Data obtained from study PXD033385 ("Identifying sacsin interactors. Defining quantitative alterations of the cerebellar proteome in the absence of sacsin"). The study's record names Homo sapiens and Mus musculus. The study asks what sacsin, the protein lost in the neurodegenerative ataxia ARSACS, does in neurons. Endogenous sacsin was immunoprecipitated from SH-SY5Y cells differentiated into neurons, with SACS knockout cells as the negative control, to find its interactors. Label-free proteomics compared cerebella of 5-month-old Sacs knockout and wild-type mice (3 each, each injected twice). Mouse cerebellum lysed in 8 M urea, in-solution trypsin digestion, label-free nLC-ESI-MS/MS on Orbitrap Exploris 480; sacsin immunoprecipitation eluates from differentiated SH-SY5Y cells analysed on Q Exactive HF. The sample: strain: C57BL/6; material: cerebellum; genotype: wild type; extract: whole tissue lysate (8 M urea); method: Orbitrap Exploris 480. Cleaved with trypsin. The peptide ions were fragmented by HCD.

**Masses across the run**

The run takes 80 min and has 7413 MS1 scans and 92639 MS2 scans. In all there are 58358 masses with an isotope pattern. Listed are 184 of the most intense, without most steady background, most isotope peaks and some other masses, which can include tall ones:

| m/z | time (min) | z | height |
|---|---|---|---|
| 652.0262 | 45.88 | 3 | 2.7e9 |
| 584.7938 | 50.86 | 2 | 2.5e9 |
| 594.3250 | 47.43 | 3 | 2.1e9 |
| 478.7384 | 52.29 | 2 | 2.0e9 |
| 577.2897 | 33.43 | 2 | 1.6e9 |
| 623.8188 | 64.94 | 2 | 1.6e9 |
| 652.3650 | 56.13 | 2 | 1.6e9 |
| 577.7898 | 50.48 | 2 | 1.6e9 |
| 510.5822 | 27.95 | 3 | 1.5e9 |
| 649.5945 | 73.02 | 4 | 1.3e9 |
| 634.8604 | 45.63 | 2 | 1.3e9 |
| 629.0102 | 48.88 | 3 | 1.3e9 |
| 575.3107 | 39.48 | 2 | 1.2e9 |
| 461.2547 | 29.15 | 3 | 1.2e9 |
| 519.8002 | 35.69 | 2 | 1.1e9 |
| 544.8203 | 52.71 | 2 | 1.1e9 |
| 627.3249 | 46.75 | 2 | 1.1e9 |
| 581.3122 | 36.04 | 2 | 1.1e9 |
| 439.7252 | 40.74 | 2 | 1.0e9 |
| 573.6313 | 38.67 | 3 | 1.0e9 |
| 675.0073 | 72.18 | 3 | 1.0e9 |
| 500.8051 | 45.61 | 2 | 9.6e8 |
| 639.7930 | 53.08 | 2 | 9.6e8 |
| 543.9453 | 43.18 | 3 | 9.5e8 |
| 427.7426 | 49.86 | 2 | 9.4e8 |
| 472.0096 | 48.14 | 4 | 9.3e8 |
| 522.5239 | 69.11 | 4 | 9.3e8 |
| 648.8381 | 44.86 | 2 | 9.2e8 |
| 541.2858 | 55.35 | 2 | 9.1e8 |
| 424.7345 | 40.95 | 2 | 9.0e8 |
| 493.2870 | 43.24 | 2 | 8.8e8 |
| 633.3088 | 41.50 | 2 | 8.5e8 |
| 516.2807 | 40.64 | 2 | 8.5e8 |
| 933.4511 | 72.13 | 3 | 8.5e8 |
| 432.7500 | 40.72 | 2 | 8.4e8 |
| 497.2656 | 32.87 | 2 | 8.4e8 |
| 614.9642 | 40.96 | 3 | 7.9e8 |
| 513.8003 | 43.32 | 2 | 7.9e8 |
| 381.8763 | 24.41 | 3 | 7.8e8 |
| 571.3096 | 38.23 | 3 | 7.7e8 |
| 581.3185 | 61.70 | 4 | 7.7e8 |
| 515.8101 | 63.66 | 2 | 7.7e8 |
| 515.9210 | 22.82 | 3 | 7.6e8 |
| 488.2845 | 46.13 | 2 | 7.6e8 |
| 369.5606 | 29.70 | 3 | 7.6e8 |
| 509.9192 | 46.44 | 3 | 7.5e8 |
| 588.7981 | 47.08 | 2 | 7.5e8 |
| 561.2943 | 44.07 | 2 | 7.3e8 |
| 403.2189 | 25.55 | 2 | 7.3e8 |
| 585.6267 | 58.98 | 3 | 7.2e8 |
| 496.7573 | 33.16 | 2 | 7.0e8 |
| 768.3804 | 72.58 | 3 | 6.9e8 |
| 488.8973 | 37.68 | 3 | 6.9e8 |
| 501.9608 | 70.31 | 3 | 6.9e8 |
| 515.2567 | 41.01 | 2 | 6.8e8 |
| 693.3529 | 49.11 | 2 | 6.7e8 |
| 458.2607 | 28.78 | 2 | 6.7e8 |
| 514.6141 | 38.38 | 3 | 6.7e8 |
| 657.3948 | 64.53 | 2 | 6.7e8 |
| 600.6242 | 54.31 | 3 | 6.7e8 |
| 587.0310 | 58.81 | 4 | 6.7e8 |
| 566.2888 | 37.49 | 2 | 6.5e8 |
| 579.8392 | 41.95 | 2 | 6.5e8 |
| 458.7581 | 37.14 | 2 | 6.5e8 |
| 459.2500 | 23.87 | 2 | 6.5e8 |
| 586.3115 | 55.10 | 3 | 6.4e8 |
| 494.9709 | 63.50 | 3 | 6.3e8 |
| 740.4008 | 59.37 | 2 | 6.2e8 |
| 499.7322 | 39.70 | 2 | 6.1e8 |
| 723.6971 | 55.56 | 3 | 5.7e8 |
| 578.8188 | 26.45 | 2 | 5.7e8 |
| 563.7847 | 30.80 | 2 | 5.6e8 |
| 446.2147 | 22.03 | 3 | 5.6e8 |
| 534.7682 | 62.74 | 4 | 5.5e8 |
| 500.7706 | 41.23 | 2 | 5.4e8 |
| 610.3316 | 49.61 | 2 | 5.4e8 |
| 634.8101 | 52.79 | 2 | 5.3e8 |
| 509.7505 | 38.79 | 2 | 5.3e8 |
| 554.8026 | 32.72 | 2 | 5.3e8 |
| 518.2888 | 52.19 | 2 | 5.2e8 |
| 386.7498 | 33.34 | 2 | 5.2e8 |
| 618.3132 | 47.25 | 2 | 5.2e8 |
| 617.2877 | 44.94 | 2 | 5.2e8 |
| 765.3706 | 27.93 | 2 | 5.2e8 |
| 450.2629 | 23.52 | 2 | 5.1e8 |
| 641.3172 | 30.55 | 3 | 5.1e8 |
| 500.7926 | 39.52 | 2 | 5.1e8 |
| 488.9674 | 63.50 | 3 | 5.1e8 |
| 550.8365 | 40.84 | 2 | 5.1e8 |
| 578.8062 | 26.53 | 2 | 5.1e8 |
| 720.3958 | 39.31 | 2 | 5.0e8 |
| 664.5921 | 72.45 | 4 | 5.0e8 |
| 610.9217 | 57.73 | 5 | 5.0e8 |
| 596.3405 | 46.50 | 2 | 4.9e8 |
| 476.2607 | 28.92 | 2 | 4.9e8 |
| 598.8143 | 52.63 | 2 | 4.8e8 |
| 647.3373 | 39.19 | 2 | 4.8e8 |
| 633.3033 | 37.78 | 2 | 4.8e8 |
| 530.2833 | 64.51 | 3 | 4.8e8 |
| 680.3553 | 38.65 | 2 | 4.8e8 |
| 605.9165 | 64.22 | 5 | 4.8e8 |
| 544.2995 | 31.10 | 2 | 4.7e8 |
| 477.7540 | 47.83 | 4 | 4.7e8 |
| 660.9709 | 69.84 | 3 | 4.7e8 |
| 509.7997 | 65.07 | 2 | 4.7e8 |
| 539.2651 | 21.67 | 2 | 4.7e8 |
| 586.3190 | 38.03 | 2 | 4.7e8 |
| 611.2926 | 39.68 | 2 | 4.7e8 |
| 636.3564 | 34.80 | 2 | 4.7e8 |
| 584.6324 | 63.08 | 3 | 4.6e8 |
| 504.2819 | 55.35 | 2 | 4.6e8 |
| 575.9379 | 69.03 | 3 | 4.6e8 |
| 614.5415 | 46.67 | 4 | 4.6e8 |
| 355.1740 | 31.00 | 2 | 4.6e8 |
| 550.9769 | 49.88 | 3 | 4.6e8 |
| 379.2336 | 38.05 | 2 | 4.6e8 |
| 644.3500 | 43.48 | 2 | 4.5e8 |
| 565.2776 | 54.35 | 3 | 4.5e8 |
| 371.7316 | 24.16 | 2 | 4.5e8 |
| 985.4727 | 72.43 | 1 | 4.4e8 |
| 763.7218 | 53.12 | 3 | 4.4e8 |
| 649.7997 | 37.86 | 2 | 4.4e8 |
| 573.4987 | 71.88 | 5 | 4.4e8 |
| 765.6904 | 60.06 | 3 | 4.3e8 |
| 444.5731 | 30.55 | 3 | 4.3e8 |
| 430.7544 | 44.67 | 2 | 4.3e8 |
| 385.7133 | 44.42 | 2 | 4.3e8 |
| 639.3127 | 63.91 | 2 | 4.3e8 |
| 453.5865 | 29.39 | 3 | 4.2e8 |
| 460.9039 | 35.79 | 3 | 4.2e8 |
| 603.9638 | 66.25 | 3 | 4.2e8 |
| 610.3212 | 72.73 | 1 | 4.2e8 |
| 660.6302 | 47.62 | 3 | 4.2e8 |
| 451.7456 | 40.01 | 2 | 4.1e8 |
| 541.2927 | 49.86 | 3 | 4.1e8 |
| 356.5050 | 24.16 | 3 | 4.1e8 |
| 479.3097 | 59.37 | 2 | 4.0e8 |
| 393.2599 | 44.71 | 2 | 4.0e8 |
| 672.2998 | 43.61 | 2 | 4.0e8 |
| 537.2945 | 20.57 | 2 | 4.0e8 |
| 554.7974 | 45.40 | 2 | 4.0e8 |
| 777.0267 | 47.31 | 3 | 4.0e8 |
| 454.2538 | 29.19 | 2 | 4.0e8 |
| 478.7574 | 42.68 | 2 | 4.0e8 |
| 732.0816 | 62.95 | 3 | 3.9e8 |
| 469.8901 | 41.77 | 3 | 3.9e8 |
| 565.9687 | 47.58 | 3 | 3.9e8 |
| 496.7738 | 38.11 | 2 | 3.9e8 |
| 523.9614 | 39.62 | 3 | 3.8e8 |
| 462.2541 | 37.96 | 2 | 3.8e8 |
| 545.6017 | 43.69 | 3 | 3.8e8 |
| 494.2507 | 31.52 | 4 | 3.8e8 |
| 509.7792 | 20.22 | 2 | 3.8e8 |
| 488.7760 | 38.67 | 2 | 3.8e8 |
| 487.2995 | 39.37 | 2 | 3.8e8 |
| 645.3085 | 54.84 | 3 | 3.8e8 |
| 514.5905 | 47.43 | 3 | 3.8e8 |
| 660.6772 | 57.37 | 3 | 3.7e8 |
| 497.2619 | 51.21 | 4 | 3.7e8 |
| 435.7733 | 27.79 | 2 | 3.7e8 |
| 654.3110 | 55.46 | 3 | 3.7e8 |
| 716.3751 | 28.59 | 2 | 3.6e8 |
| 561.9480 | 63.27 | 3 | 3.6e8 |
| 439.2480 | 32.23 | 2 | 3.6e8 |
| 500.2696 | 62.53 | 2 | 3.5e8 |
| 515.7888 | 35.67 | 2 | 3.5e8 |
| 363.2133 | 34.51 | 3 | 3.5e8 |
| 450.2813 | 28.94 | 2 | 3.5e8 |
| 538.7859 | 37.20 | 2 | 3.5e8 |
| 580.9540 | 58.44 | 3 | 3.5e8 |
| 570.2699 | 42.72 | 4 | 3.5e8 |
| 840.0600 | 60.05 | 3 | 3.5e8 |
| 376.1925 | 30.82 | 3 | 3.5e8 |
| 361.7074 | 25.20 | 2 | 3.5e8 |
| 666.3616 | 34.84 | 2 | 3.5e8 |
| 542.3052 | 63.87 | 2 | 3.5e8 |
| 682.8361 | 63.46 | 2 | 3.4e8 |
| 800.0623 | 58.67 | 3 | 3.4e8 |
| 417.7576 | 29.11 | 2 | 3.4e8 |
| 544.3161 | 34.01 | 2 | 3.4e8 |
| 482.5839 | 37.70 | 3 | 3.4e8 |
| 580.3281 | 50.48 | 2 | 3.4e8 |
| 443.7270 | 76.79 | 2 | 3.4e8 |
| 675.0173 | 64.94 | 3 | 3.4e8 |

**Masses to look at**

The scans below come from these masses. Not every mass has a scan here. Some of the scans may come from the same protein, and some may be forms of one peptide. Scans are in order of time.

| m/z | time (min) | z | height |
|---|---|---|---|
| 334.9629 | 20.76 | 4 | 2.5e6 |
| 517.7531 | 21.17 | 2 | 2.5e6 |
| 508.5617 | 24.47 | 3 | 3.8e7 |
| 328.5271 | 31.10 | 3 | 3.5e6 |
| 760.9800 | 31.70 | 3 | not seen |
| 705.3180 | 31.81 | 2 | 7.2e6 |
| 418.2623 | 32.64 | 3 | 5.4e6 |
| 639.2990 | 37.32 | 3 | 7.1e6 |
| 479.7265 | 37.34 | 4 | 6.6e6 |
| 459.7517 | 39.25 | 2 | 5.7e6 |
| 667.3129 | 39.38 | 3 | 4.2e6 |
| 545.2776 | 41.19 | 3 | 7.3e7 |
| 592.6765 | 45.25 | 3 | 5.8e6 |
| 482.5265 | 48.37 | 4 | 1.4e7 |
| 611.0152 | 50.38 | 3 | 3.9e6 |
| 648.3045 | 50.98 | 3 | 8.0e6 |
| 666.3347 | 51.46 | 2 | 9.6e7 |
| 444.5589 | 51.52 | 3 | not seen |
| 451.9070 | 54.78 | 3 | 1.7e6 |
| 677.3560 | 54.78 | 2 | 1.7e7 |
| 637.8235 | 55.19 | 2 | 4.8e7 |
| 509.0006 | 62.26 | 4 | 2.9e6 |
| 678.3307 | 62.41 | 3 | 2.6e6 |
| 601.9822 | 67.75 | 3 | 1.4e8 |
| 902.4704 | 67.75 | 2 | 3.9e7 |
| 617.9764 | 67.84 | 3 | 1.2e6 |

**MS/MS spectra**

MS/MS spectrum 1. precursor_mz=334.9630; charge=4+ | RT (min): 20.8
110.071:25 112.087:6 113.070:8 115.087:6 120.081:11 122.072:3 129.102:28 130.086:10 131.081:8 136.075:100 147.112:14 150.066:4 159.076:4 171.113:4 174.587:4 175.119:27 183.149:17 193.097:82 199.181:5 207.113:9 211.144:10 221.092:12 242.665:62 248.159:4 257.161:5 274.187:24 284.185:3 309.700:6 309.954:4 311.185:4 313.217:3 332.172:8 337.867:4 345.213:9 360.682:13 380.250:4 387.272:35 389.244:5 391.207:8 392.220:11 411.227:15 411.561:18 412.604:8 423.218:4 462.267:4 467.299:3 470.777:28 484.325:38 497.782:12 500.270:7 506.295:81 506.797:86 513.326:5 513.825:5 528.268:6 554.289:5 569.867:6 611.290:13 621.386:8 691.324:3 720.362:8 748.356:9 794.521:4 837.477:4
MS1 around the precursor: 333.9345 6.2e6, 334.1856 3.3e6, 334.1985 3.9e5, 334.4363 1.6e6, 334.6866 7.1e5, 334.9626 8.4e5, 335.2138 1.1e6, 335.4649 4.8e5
Peptide call: TPLTRVPVKPTK (90%)
Fragment matches:
imm R-NH3	112.087
y1-H2O	129.102
y1-NH3	130.086
y1	147.112
a2	171.113
y2	248.159
y11++++	309.700
y11++++ isotope	309.954
y3	345.213
y10+++	380.250
y9++	513.326
y9++ isotope	513.825
y10++	569.867

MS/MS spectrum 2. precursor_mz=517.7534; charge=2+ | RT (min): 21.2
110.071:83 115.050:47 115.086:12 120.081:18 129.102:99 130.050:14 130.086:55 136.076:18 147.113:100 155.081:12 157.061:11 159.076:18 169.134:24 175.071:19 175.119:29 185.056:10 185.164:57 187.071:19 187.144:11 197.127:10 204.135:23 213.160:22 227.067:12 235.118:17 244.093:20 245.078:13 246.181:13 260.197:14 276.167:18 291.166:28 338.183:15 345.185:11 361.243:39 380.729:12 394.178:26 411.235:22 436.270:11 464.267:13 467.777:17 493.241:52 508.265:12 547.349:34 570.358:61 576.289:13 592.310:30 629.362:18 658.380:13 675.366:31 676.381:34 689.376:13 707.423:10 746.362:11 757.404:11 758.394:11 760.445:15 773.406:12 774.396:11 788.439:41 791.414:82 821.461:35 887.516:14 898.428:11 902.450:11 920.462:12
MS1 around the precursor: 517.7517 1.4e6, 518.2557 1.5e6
Peptide call: GGEDESVTLK (99%)
Fragment matches:
b2	115.050
y1-H2O	129.102
y1-NH3	130.086
y1	147.113
b3	244.093
y2	260.197
y3	361.243
y5	547.349
y6-H2O	658.380
y6	676.381
y7-H2O	773.406
y7-NH3	774.396
y7	791.414
y8-H2O	902.450
y8	920.462

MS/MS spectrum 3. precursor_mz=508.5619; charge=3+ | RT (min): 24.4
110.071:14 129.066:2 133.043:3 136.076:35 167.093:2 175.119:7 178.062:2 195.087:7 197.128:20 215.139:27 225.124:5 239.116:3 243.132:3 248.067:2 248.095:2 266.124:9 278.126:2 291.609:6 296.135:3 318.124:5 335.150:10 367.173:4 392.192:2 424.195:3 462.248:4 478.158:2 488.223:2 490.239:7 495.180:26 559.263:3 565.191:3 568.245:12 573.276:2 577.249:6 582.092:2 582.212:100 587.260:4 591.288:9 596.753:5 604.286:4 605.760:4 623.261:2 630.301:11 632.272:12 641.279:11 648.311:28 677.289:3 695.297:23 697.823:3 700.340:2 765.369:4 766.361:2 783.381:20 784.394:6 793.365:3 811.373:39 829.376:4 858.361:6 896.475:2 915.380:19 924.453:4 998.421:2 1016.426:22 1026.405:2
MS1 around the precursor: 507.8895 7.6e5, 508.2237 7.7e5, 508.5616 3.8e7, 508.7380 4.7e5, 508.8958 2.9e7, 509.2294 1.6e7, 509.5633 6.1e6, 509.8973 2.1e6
Peptide call: ELAGHTGYLSC(cam)C(cam)R (99%)
Fragment matches:
imm H	110.071
internal AG	129.066
imm C(cam)	133.043
imm Y	136.076
internal GH-CO	167.093
y1	175.119
internal GH	195.087
a2	215.139
b2-H2O	225.124
internal HT	239.116
b2	243.132
y3++	248.095
internal AGH	266.124
internal GHT-H2O	278.126
y4++	291.609
internal GHT	296.135
y2-NH3	318.124
y2	335.150
internal AGHT	367.173
y3-NH3	478.158
b5-H2O	490.239
y3	495.180
y4-NH3	565.191
y9-H2O++	568.245
y9++	577.249
y4	582.212
b6-H2O	591.288
y10-H2O++	596.753
y10++	605.760
y11-H2O++	632.272
y11++	641.279
b7-H2O	648.311
y5-H2O	677.289
y5	695.297
y12++	697.823
b8-H2O	811.373
b8	829.376
y6	858.361
y7	915.380
b9-H2O	924.453
y8-H2O	998.421
y8	1016.426

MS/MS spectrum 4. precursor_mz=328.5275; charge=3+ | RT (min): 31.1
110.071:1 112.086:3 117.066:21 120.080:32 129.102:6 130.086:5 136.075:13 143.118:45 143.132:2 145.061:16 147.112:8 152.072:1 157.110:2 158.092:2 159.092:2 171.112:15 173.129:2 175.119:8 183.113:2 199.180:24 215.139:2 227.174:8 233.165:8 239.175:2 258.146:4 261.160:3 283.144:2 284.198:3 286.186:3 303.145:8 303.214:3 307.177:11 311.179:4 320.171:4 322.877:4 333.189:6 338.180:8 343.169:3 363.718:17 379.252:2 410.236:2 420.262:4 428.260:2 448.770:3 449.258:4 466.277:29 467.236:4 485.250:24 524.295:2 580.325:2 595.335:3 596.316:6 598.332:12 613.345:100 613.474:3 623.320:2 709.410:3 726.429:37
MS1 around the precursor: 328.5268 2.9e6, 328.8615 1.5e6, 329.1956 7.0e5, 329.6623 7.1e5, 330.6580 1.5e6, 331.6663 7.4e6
Peptide call: SGLIFYRK (99%)
Fragment matches:
imm R-NH3	112.086
a2	117.066
imm F	120.080
y1-H2O	129.102
y1-NH3	130.086
imm Y	136.075
internal GL-CO	143.118
b2	145.061
y1	147.112
internal GL	171.112
internal LI-CO	199.180
internal LI	227.174
internal IF-CO	233.165
b3	258.146
internal IF	261.160
internal GLI	284.198
y2-NH3	286.186
y2	303.214
y4++	307.177
internal YR	320.171
y5++	363.718
y6++	420.262
y7++	448.770
y3	466.277
internal FYR	467.236
internal IFYR	580.325
y4-H2O	595.335
y4-NH3	596.316
y4	613.345
y5-NH3	709.410
y5	726.429

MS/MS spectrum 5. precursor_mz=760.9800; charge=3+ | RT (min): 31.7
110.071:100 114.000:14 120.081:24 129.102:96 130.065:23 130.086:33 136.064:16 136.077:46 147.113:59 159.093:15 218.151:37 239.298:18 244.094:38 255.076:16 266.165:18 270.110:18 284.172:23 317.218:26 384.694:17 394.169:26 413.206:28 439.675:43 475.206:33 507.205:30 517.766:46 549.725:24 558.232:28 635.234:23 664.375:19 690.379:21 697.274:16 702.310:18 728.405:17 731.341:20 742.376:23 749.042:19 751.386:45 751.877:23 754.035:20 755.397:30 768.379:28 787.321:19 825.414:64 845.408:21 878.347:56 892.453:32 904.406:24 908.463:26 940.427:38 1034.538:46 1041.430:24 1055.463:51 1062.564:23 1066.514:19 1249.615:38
Peptide call: (ac)-TGHHC(cam)WGYGQDDGPSNWHK (99%)
Fragment matches:
imm H	110.071
y1-H2O	129.102
y1-NH3	130.086
imm Y	136.077
y1	147.113
imm W	159.093
internal QD	244.094
y2-H2O	266.165
internal DGP	270.110
y2	284.172
y6++	384.694
y7++	413.206
b7++	439.675
b4	475.206
b9++	549.725
b5	635.234
y12++	702.310
y6	768.379
y7	825.414
b7	878.347
y8	940.427
y9	1055.463

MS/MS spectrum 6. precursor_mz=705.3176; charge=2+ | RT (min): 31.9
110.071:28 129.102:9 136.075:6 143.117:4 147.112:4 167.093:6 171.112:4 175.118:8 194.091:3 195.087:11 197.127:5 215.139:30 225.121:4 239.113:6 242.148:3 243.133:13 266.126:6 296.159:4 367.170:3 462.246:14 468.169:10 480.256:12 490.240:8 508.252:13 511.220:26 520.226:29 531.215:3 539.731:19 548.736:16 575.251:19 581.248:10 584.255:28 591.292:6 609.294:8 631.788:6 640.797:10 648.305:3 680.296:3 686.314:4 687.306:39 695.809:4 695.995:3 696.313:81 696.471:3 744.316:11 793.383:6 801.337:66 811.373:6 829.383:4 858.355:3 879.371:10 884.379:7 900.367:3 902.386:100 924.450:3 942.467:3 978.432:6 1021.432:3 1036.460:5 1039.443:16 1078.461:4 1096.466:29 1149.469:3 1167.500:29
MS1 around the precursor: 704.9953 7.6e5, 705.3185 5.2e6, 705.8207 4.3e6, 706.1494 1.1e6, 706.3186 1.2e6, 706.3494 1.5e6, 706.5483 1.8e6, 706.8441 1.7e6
Relative to scan 3, this peptide measures about 114.04 Da lighter. The peaks in common include scan 3's b2, b8 and y1. Moved by the same mass: scan 3's y4 to 468.169, y5 to 581.248, y6 to 744.316, y7 to 801.337, y8 to 902.386.
Peptide call: ELAGHTGYLSCCR (99%)
Fragment matches:
imm H	110.071
imm Y	136.075
internal GH-CO	167.093
y1	175.118
internal GH	195.087
a2	215.139
b2-H2O	225.121
internal HT	239.113
internal LAG	242.148
b2	243.133
internal AGH	266.126
b3-H2O	296.159
internal AGHT	367.170
y4	468.169
a5	480.256
b5-H2O	490.240
b5	508.252
y9-H2O++	511.220
y9++	520.226
y10-H2O++	539.731
y10++	548.736
y11-H2O++	575.251
y5	581.248
y11++	584.255
b6-H2O	591.292
b6	609.294
y12-H2O++	631.788
y12++	640.797
b7-H2O	648.305
p-H2O++	696.313
y6	744.316
y7	801.337
b8-H2O	811.373
b8	829.383
y8-H2O	884.379
y8	902.386
b9-H2O	924.450
b9	942.467
y9-H2O	1021.432
y9	1039.443
y10-H2O	1078.461
y10	1096.466
y11	1167.500

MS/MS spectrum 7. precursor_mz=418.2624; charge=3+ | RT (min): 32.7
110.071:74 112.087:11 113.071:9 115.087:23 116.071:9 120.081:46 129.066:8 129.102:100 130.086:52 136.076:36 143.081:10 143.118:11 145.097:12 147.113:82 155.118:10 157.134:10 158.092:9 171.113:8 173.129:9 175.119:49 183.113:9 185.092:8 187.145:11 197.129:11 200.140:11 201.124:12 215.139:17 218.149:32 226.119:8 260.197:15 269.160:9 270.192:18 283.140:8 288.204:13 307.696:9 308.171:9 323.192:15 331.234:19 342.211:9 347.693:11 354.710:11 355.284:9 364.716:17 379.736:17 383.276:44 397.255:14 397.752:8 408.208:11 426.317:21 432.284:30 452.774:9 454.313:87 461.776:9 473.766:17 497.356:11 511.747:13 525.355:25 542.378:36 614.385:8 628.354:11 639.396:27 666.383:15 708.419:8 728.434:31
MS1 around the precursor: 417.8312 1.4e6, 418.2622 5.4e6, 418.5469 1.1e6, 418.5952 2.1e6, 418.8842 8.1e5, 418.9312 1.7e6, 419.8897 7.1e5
Peptide call: RIIAANS(-h2o)ITLAK (90%)
Fragment matches:
imm R-NH3	112.087
internal AA-CO	115.087
y1-H2O	129.102
y1-NH3	130.086
internal AA	143.081
y1	147.113
internal S(-h2o)I-CO	155.118
internal S(-h2o)I	183.113
internal IT-CO	187.145
internal IT-H2O	197.129
y2-H2O	200.140
y2-NH3	201.124
internal IT	215.139
y2	218.149
b2	270.192
y6++	307.696
y3	331.234
b7++	354.710
a3	355.284
y7++	364.716
b3	383.276
a4	426.317
y4	432.284
b9-H2O++	452.774
b4	454.313
b9++	461.776
y6	614.385
b6	639.396
b7	708.419
y7	728.434

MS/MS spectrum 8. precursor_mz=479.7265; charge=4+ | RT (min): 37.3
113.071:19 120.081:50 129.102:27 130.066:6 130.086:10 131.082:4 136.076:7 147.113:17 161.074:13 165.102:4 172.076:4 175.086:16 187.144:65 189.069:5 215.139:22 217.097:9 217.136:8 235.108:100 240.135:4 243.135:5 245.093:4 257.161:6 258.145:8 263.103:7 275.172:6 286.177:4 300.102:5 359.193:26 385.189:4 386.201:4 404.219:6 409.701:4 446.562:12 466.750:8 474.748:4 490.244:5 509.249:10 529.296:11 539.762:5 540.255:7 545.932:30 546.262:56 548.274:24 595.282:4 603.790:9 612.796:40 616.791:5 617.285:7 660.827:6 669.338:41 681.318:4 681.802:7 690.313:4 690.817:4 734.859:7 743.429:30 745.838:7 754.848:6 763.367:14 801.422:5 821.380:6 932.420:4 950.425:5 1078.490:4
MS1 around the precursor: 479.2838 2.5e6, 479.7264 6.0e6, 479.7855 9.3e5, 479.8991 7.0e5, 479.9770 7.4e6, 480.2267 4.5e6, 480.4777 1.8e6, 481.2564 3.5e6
Peptide call: DFQGMLEYKREDEQK (99%)
Fragment matches:
imm F	120.081
y1-H2O	129.102
y1-NH3	130.086
imm Y	136.076
y1	147.113
internal GM-CO	161.074
internal GM	189.069
internal LE-CO	215.139
a2	235.108
internal LE	243.135
b2-H2O	245.093
y2-H2O	257.161
y2-NH3	258.145
b2	263.103
y2	275.172
y3-H2O	386.201
y3	404.219
y10+++	446.562
y7++	466.750
y11+++	490.244
y12+++	509.249
y8-NH3++	539.762
y8++	548.274
y9-H2O++	603.790
y9++	612.796
y10-NH3++	660.827
y10++	669.338
b11-NH3++	690.817
y11++	734.859
y12-NH3++	754.848
y12++	763.367

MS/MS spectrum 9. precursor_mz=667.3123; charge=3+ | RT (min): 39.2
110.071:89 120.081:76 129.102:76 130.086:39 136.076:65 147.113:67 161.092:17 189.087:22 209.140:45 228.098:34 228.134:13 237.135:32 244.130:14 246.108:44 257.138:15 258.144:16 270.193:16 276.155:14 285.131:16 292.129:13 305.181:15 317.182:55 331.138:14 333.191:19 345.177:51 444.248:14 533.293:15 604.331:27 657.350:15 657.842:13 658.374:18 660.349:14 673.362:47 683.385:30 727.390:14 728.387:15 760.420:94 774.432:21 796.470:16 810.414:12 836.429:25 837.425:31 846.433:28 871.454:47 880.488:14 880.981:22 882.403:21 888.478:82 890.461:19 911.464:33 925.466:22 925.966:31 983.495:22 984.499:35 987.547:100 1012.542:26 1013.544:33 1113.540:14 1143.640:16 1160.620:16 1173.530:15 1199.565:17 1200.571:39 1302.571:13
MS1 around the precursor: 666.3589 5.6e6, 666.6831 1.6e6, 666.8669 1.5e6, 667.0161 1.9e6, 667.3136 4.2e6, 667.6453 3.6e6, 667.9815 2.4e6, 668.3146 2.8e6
Peptide call: HFADKVEYQC(cam)EGFLEK (90%)
Fragment matches:
imm H	110.071
imm F	120.081
y1-H2O	129.102
y1-NH3	130.086
imm Y	136.076
y1	147.113
a2	257.138
y2-H2O	258.144
y2	276.155
b2	285.131
y7	882.403
y9	1173.530
y10	1302.571

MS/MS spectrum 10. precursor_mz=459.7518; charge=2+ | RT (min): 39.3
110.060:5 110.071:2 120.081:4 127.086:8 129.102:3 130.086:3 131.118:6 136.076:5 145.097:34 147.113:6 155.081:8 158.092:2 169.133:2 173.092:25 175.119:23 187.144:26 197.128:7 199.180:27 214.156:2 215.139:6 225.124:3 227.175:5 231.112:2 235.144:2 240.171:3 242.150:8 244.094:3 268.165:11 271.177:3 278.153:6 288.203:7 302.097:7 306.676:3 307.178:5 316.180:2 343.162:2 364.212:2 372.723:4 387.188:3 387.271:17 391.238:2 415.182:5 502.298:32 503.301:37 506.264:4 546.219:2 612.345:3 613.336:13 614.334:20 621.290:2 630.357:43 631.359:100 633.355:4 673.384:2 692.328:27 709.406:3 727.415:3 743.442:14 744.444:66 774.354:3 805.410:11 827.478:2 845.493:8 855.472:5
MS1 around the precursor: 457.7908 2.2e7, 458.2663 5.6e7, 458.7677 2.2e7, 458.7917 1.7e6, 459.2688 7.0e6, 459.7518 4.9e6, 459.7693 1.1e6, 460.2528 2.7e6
Peptide call: IIADDLMK (90%)
Fragment matches:
y1-H2O	129.102
y1-NH3	130.086
y1	147.113
a2	199.180
b2	227.175
y2	278.153
y3	391.238
y4	506.264
y5	621.290
y6	692.328
y7	805.410
Likely interfering peptide: ATIQDVLR (2+, m/z 458.27): b2 173.092, y1 175.119, y2 288.203, y3 387.271, y4 502.298, y5 630.357, y6 743.442

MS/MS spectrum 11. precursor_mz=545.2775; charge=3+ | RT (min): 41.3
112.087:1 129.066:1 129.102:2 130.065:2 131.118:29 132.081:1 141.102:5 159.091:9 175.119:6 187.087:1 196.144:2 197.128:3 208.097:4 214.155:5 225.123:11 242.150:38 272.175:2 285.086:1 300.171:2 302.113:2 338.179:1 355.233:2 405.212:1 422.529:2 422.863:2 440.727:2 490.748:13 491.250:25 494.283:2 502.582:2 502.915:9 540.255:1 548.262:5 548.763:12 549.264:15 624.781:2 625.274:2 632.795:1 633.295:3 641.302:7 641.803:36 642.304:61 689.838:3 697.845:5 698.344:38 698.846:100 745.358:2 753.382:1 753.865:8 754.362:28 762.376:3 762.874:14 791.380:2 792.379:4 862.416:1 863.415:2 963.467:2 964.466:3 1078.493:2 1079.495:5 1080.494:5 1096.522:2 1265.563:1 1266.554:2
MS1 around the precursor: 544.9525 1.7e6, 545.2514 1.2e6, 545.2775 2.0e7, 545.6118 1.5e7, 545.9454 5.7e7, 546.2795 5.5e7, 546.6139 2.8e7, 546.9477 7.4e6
Peptide call: unknown

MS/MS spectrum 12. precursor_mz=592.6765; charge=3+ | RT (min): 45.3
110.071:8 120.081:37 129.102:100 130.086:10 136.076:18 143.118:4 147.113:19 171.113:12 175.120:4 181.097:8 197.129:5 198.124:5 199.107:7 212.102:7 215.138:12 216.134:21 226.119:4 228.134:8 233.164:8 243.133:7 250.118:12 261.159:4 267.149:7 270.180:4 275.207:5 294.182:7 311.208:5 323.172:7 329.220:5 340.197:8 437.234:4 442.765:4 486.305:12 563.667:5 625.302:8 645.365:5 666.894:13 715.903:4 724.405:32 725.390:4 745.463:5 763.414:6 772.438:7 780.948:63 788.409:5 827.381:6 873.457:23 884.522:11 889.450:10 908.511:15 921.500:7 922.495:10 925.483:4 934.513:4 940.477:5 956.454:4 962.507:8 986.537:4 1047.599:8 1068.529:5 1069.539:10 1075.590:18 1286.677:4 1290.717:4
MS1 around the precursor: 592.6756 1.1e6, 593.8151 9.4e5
Peptide call: SKLDFLRPFSVPNKK (90%)
Fragment matches:
imm F	120.081
y1-H2O	129.102
y1-NH3	130.086
y1	147.113
b2-H2O	198.124
b2-NH3	199.107
b2	216.134
y2	275.207
b3-H2O	311.208
b3	329.220
internal PNK	340.197
y4	486.305
y14+++	563.667
y11++	666.894
y12++	724.405
y13-NH3++	772.438
y13++	780.948
b11	1290.717

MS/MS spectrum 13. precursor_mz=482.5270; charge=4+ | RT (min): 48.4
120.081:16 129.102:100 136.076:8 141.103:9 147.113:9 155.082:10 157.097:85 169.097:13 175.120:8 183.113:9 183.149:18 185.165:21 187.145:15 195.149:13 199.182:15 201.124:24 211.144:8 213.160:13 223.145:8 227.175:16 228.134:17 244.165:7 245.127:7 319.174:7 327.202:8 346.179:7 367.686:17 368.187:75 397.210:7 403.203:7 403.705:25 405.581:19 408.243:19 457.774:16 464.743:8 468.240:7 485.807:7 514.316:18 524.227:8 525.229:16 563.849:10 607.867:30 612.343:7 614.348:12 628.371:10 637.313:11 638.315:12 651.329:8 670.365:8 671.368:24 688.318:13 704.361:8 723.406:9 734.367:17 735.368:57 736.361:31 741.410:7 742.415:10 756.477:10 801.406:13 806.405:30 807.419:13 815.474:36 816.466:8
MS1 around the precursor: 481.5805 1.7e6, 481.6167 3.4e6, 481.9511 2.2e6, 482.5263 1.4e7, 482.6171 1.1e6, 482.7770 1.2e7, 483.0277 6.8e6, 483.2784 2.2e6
Peptide call: KSDIDEIVLVGGSTRIPK (90%)
Fragment matches:
y1-H2O	129.102
y1	147.113
y2	244.165
y8++	408.243
y9++	457.774
y10++	514.316
y11++	563.849
b6	688.318
y14++	742.415
b7	801.406
y8	815.474

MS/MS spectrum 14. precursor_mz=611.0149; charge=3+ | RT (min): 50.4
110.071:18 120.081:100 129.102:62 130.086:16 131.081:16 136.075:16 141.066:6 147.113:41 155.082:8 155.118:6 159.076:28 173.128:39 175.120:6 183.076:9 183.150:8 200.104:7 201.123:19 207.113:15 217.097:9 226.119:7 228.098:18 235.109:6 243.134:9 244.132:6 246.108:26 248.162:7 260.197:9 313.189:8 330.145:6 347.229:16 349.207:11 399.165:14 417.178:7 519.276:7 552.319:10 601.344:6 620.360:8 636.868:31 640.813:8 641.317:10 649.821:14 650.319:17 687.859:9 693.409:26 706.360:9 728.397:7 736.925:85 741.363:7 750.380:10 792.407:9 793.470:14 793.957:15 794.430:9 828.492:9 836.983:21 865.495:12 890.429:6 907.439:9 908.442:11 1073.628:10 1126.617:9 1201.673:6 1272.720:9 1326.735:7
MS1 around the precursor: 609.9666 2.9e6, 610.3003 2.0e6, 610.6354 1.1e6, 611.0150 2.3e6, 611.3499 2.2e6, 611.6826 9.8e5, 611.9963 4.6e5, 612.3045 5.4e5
Peptide call: TGSISLAQTQDRLISLK (99%)
Fragment matches:
y1-H2O	129.102
y1-NH3	130.086
a2	131.081
b2-H2O	141.066
y1	147.113
b2	159.076
internal SI-CO	173.128
internal AQ	200.104
internal SI	201.123
b3-H2O	228.098
b3	246.108
y2	260.197
internal LAQ	313.189
y3	347.229
y10++	601.344
y11++	636.868
y12++	693.409
y13++	736.925
y14++	793.470
y15++	836.983
y16++	865.495
y9	1073.628
y11	1272.720

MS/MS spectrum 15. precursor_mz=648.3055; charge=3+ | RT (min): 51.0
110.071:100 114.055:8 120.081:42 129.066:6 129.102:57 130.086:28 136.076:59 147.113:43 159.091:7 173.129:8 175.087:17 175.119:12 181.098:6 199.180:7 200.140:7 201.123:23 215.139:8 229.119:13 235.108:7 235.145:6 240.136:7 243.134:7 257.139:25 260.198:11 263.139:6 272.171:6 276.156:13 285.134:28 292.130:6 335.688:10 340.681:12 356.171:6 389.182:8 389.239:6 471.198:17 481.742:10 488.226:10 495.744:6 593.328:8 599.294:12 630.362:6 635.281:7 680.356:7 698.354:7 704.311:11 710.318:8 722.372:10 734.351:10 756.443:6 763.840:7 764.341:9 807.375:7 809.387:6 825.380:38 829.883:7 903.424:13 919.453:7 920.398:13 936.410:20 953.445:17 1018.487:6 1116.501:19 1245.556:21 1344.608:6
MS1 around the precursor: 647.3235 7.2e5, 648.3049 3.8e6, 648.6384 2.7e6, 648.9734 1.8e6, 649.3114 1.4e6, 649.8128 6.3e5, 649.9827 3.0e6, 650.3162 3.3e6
Against scan 9, this peptide measures about 57.02 Da lighter. Recurring here: that scan's b2, y1 and y2. Moved by the same mass: that scan's y7 to 825.380, y9 to 1116.501, y10 to 1245.556.
Peptide call: HFADKVEYQCEGFLEK (99%)
Fragment matches:
imm H	110.071
imm F	120.081
y1-H2O	129.102
y1-NH3	130.086
imm Y	136.076
y1	147.113
internal VE-CO	201.123
internal LE-CO	215.139
internal VE	229.119
internal LE	243.134
a2	257.139
y2	276.156
b2	285.134
internal YQ	292.130
b6-H2O++	340.681
b3	356.171
y3	389.239
b4	471.198
b8++	495.744
y5	593.328
b5	599.294
b6-H2O	680.356
b6	698.354
b12++	704.311
y6	722.372
y7-H2O	807.375
b7-H2O	809.387
y7	825.380
y14++	829.883
y15++	903.424
y8-NH3	936.410
y8	953.445
y9	1116.501
y10	1245.556
y11	1344.608

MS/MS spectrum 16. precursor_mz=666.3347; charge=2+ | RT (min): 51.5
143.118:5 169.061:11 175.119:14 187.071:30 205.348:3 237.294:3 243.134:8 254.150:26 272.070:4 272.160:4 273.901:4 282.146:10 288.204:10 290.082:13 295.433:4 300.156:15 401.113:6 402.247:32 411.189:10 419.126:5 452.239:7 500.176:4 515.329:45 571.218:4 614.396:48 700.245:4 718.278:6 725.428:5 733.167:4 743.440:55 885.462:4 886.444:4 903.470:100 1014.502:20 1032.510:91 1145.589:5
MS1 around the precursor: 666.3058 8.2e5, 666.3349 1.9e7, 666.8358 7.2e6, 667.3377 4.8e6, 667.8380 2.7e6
Peptide call: EGIEC(cam)EVINLR (99%)
Fragment matches:
b2-H2O	169.061
y1	175.119
b2	187.071
internal IE	243.134
internal EC(cam)-H2O	272.070
a3	272.160
b3-H2O	282.146
y2	288.204
internal EC(cam)	290.082
b3	300.156
y3	402.247
b4-H2O	411.189
y7++	452.239
y4	515.329
b5-H2O	571.218
y5	614.396
b6	718.278
y6-H2O	725.428
y6	743.440
y7-H2O	885.462
y7-NH3	886.444
y7	903.470
y8-H2O	1014.502
y8	1032.510
y9	1145.589

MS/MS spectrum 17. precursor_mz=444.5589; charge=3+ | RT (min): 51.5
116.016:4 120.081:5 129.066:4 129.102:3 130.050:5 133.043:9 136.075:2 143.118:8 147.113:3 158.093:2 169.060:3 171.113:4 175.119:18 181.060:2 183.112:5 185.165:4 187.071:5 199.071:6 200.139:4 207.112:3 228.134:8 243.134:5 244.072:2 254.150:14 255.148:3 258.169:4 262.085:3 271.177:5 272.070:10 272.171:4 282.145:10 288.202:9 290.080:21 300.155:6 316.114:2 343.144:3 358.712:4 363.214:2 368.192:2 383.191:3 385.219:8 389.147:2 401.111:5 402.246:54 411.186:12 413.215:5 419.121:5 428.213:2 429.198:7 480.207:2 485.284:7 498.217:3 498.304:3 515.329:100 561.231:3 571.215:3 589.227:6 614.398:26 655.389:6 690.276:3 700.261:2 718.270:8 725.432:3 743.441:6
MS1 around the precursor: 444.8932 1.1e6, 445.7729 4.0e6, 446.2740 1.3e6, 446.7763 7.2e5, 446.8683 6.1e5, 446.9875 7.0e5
The same neutral mass as scan 16, at another charge and at about the same time. The peaks in common include that scan's b3, b6, y1, y2, y3, y4, y5 and y6.
Peptide call: EGIEC(cam)EVINLR (99%)
Fragment matches:
imm C(cam)	133.043
internal GI-CO	143.118
y1-NH3	158.093
b2-H2O	169.060
internal GI	171.113
y1	175.119
b2	187.071
internal IN-CO	200.139
internal IN	228.134
internal IE	243.134
y4++	258.169
internal EC(cam)-CO	262.085
y2-NH3	271.177
internal EC(cam)-H2O	272.070
b3-H2O	282.145
y2	288.202
internal EC(cam)	290.080
b3	300.155
y3-NH3	385.219
internal C(cam)EV	389.147
internal EC(cam)E-H2O	401.111
y3	402.246
b4-H2O	411.186
internal EC(cam)E	419.121
b4	429.198
y4-NH3	498.304
y4	515.329
a5	561.231
b5-H2O	571.215
b5	589.227
y5	614.398
a6	690.276
b6-H2O	700.261
b6	718.270
y6-H2O	725.432
y6	743.441

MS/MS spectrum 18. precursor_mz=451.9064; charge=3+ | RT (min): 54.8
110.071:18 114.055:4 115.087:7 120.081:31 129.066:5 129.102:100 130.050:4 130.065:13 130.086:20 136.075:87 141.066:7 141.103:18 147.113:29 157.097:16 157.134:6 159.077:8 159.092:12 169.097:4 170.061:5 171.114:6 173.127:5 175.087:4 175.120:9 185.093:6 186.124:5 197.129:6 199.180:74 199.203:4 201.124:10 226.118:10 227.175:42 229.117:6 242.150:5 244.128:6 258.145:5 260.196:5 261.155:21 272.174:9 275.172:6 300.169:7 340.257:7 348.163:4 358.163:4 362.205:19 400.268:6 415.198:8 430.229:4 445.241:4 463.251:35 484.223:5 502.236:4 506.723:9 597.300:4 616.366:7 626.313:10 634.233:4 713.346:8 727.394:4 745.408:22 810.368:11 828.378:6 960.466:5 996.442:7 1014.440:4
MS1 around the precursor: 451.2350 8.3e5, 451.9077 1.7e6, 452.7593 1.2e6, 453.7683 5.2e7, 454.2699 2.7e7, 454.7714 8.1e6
Peptide call: LIIWDSYTTNK (99%)
Fragment matches:
y1-H2O	129.102
y1-NH3	130.086
imm Y	136.075
y1	147.113
imm W	159.092
a2	199.180
b2	227.175
y2-NH3	244.128
y2	261.155
internal IW-CO	272.174
internal IW	300.169
b3	340.257
y3	362.205
internal IWD	415.198
y4-H2O	445.241
y4	463.251
y5	626.313
y6	713.346
y7-H2O	810.368
y7	828.378
y8-H2O	996.442
y8	1014.440

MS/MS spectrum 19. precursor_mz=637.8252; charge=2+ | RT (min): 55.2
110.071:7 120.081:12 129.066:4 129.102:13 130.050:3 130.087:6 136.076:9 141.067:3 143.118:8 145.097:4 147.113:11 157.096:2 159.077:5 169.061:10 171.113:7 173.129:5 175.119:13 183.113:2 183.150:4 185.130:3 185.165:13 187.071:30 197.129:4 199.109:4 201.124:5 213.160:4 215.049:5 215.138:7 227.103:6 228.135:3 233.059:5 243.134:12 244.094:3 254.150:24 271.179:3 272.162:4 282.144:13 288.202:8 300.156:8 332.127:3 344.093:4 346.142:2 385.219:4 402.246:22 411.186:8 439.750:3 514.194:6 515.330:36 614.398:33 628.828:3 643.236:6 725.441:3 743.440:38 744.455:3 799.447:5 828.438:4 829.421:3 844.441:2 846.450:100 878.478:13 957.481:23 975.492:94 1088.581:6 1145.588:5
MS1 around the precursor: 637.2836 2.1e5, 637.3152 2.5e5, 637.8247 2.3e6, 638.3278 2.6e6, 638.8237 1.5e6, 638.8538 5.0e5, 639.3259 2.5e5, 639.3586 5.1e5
Against scan 16, this peptide measures about 57.02 Da lighter. Shared peaks include scan 16's b2, b3, y1, y2, y3, y4, y5 and y6. Shifted by that mass: that scan's y7 to 846.450, y8 to 975.492, y9 to 1088.581.
Peptide call: EGIECEVINLR (99%)
Fragment matches:
internal GI-CO	143.118
a2	159.077
b2-H2O	169.061
internal GI	171.113
y1	175.119
internal VI-CO	185.165
b2	187.071
internal VI	213.160
internal EC-H2O	215.049
internal IE-CO	215.138
internal IN	228.135
internal EC	233.059
internal IE	243.134
y2-NH3	271.179
a3	272.162
b3-H2O	282.144
y2	288.202
b3	300.156
internal CEV	332.127
internal IEC	346.142
y3-NH3	385.219
y3	402.246
b4-H2O	411.186
b5-H2O	514.194
y4	515.330
y5	614.398
b6-H2O	643.236
y6	743.440
y7-H2O	828.438
y7-NH3	829.421
y7	846.450
y8-H2O	957.481
y8	975.492
y9	1088.581
y10	1145.588

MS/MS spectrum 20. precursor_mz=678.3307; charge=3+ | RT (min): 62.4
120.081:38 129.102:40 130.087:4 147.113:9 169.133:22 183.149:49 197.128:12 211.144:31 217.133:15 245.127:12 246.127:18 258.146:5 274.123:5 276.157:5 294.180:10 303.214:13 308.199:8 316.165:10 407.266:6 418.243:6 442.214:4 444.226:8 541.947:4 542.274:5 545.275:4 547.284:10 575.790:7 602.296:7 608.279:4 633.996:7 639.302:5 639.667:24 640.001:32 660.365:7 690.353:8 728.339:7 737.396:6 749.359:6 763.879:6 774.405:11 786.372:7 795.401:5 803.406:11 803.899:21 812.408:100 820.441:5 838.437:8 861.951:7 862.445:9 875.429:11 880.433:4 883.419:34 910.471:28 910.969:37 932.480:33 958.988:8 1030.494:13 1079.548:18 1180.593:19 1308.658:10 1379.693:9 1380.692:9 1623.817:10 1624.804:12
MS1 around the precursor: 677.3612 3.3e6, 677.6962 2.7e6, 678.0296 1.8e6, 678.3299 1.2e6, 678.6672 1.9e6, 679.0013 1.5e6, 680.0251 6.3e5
Peptide call: C(cam)IKPNDFKFPFTFDEK (99%)
Fragment matches:
imm F	120.081
y1-H2O	129.102
y1-NH3	130.087
y1	147.113
a2	246.127
y2-H2O	258.146
b2	274.123
y2	276.157
y7++	442.214
b9++	575.790
y5	639.302
b6	728.339
y6	786.372
y14++	880.433
y7	883.419
y8	1030.494
b13-H2O	1624.804
Likely interfering peptide: LPPVPFAQTFGTNLEDRK (3+, m/z 677.36): b2 211.144, y2 303.214, b3 308.199, b4 407.266, y3 418.243, y4 547.284, y5 660.365, y8 932.480, y9 1079.548, y10 1180.593, y11 1308.658, y12 1379.693, y14 1623.817

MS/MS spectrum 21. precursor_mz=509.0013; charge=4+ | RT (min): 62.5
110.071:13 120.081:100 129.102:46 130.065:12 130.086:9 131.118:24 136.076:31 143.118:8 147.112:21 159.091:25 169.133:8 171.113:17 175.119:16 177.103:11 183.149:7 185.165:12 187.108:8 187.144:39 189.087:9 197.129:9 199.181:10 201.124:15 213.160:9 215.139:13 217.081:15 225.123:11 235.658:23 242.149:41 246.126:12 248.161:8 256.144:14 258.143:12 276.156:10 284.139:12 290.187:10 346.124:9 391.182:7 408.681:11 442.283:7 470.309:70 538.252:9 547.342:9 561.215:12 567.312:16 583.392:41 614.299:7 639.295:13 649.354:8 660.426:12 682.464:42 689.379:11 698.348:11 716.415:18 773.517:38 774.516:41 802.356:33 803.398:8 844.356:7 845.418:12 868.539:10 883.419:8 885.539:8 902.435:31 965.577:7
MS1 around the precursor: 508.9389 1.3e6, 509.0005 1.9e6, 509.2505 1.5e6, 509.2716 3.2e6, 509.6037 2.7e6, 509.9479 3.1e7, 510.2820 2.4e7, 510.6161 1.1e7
The same neutral mass as scan 20, in a different charge state and at about the same time. Shared peaks include scan 20's y1, y2, y5 and y7.
Peptide call: C(cam)IKPNDFKFPFTFDEK (90%)
Fragment matches:
imm F	120.081
y1-H2O	129.102
y1-NH3	130.086
y1	147.112
a2	246.126
y2-H2O	258.143
y2	276.156
y3	391.182
y4	538.252
y5	639.295
y7	883.419

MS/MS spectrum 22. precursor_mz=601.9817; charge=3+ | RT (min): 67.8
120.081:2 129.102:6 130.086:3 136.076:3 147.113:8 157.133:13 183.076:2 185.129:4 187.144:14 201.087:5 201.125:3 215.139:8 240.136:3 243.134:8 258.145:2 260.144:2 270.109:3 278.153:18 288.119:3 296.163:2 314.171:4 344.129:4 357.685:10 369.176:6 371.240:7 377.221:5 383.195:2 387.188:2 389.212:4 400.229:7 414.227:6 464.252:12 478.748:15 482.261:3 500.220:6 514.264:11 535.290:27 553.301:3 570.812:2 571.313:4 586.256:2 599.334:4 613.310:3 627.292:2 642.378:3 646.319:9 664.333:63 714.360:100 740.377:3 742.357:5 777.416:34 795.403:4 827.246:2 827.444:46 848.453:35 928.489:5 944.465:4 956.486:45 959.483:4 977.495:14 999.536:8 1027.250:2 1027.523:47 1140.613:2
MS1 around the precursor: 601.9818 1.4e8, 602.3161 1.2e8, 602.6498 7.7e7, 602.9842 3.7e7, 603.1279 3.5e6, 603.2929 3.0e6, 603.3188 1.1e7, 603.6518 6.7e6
Peptide call: TIRPMDIEAIEASVMK (99%)
Fragment matches:
y1-H2O	129.102
y1-NH3	130.086
y1	147.113
internal AI-CO	157.133
internal EA-H2O	183.076
internal AI	185.129
a2	187.144
internal EA	201.087
b2	215.139
internal ASV-H2O	240.136
internal IE	243.134
internal ASV	258.145
y2-H2O	260.144
internal EAS-H2O	270.109
y2	278.153
internal EAS	288.119
internal IEA-H2O	296.163
internal IEA	314.171
internal PMD	344.129
b6++	357.685
b3	371.240
y3	377.221
internal EASV	387.188
y7++	389.212
b7++	414.227
y4	464.252
b8++	478.748
b9++	514.264
y5	535.290
b10++	570.812
internal PMDIE	586.256
b5	599.334
y6-H2O	646.319
y6	664.333
b6	714.360
y7	777.416
y14++	795.403
b7	827.444
y8	848.453
a8	928.489
b8	956.486
y9-H2O	959.483
y9	977.495
b9	1027.523
b10	1140.613

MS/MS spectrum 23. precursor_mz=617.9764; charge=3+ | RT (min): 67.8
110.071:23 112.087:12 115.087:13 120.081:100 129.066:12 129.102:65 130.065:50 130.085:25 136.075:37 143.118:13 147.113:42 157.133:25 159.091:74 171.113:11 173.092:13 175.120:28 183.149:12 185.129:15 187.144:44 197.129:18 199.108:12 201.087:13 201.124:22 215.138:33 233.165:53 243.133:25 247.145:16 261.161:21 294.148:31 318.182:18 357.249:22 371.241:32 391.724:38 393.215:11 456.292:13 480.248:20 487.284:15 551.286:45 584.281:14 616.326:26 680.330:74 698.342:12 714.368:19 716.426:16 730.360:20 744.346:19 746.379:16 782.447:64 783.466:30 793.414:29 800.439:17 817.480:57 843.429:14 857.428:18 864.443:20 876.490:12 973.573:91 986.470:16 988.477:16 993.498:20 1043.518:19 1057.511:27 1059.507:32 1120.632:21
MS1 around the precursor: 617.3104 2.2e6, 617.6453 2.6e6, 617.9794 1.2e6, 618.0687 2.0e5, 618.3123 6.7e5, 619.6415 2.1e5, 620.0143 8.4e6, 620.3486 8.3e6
Compared with scan 22, this peptide measures about 47.98 Da heavier. The peaks in common include that scan's b2, b3 and y1.
Peptide call: TIRPM(diox)DIEAIEASVM(ox)K (75%)
Fragment matches:
imm R-NH3	112.087
y1-H2O	129.102
y1-NH3	130.085
y1	147.113
a2	187.144
b2-H2O	197.129
b2	215.138
y2	294.148
b3	371.241
y3	393.215
y4	480.248
y5-CH4SO	487.284
y5	551.286
y6-CH4SO	616.326
y6	680.330
b13++	730.360
y7	793.414
y8	864.443
b8	988.477
y9	993.498
b9	1059.507

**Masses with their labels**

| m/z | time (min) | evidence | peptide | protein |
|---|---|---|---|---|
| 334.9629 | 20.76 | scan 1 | TPLTRVPVKPTK | Myo5a |
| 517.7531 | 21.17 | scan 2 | GGEDESVTLK | Arhgap26 |
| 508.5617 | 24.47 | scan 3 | ELAGHTGYLSC(cam)C(cam)R | Gnb1 |
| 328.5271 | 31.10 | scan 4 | SGLIFYRK | Shmt2 |
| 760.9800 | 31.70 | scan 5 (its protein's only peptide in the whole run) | (ac)-TGHHC(cam)WGYGQDDGPSNWHK | Ca7 (rests on one peptide) |
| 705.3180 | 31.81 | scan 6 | ELAGHTGYLSCCR | Gnb1 |
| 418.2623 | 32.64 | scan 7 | RIIAANS(-h2o)ITLAK | Impa1 |
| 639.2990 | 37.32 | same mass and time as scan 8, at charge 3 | DFQGMLEYKREDEQK | Myo5a |
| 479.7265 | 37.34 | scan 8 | DFQGMLEYKREDEQK | Myo5a |
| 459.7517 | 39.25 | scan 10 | IIADDLMK | Adcy9 |
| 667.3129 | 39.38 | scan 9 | HFADKVEYQC(cam)EGFLEK | Myo5a |
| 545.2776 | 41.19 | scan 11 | no label | - |
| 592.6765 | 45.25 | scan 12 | SKLDFLRPFSVPNKK | Psmb7 |
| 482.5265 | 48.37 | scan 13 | KSDIDEIVLVGGSTRIPK | Hspa5 |
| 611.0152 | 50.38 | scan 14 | TGSISLAQTQDRLISLK | Pdpr |
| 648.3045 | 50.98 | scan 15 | HFADKVEYQCEGFLEK | Myo5a |
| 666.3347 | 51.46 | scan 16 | EGIEC(cam)EVINLR | Pdhb |
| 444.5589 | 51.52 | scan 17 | EGIEC(cam)EVINLR | Pdhb |
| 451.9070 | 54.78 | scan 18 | LIIWDSYTTNK | Gnb1 (or a close relative) |
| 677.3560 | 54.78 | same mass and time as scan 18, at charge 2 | LIIWDSYTTNK | Gnb1 (or a close relative) |
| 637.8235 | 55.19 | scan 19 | EGIECEVINLR | Pdhb |
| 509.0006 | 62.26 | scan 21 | C(cam)IKPNDFKFPFTFDEK | Myo5a |
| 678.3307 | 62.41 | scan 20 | C(cam)IKPNDFKFPFTFDEK | Myo5a |
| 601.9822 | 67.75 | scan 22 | TIRPMDIEAIEASVMK | Pdhb |
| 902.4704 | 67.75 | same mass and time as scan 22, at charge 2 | TIRPMDIEAIEASVMK | Pdhb |
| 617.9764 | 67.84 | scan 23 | TIRPM(diox)DIEAIEASVM(ox)K (uncertain) | Pdhb, if the peptide is right |

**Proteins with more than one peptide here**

- Scans 1, 8, 9, 15, 20 and 21: 4 peptides of Unconventional myosin-Va (Myo5a, Q99104). These scans cover residues 552-567, 610-621, 660-675 and 1470-1484 of its 1853 residues.
- Scans 3, 6 and 18: 2 peptides of Guanine nucleotide-binding protein G(I)/G(S)/G(T) subunit beta-1 (Gnb1, P62874). These scans cover residues 79-89 and 138-150 of its 340 residues. 1 of the peptides could also come from a close relative.
- Scans 16, 17, 19 and 22: 2 peptides of Pyruvate dehydrogenase E1 component subunit beta, mitochondrial (Pdhb, Q9D051). These scans cover residues 259-285 of its 359 residues. Scan 23 may belong here too.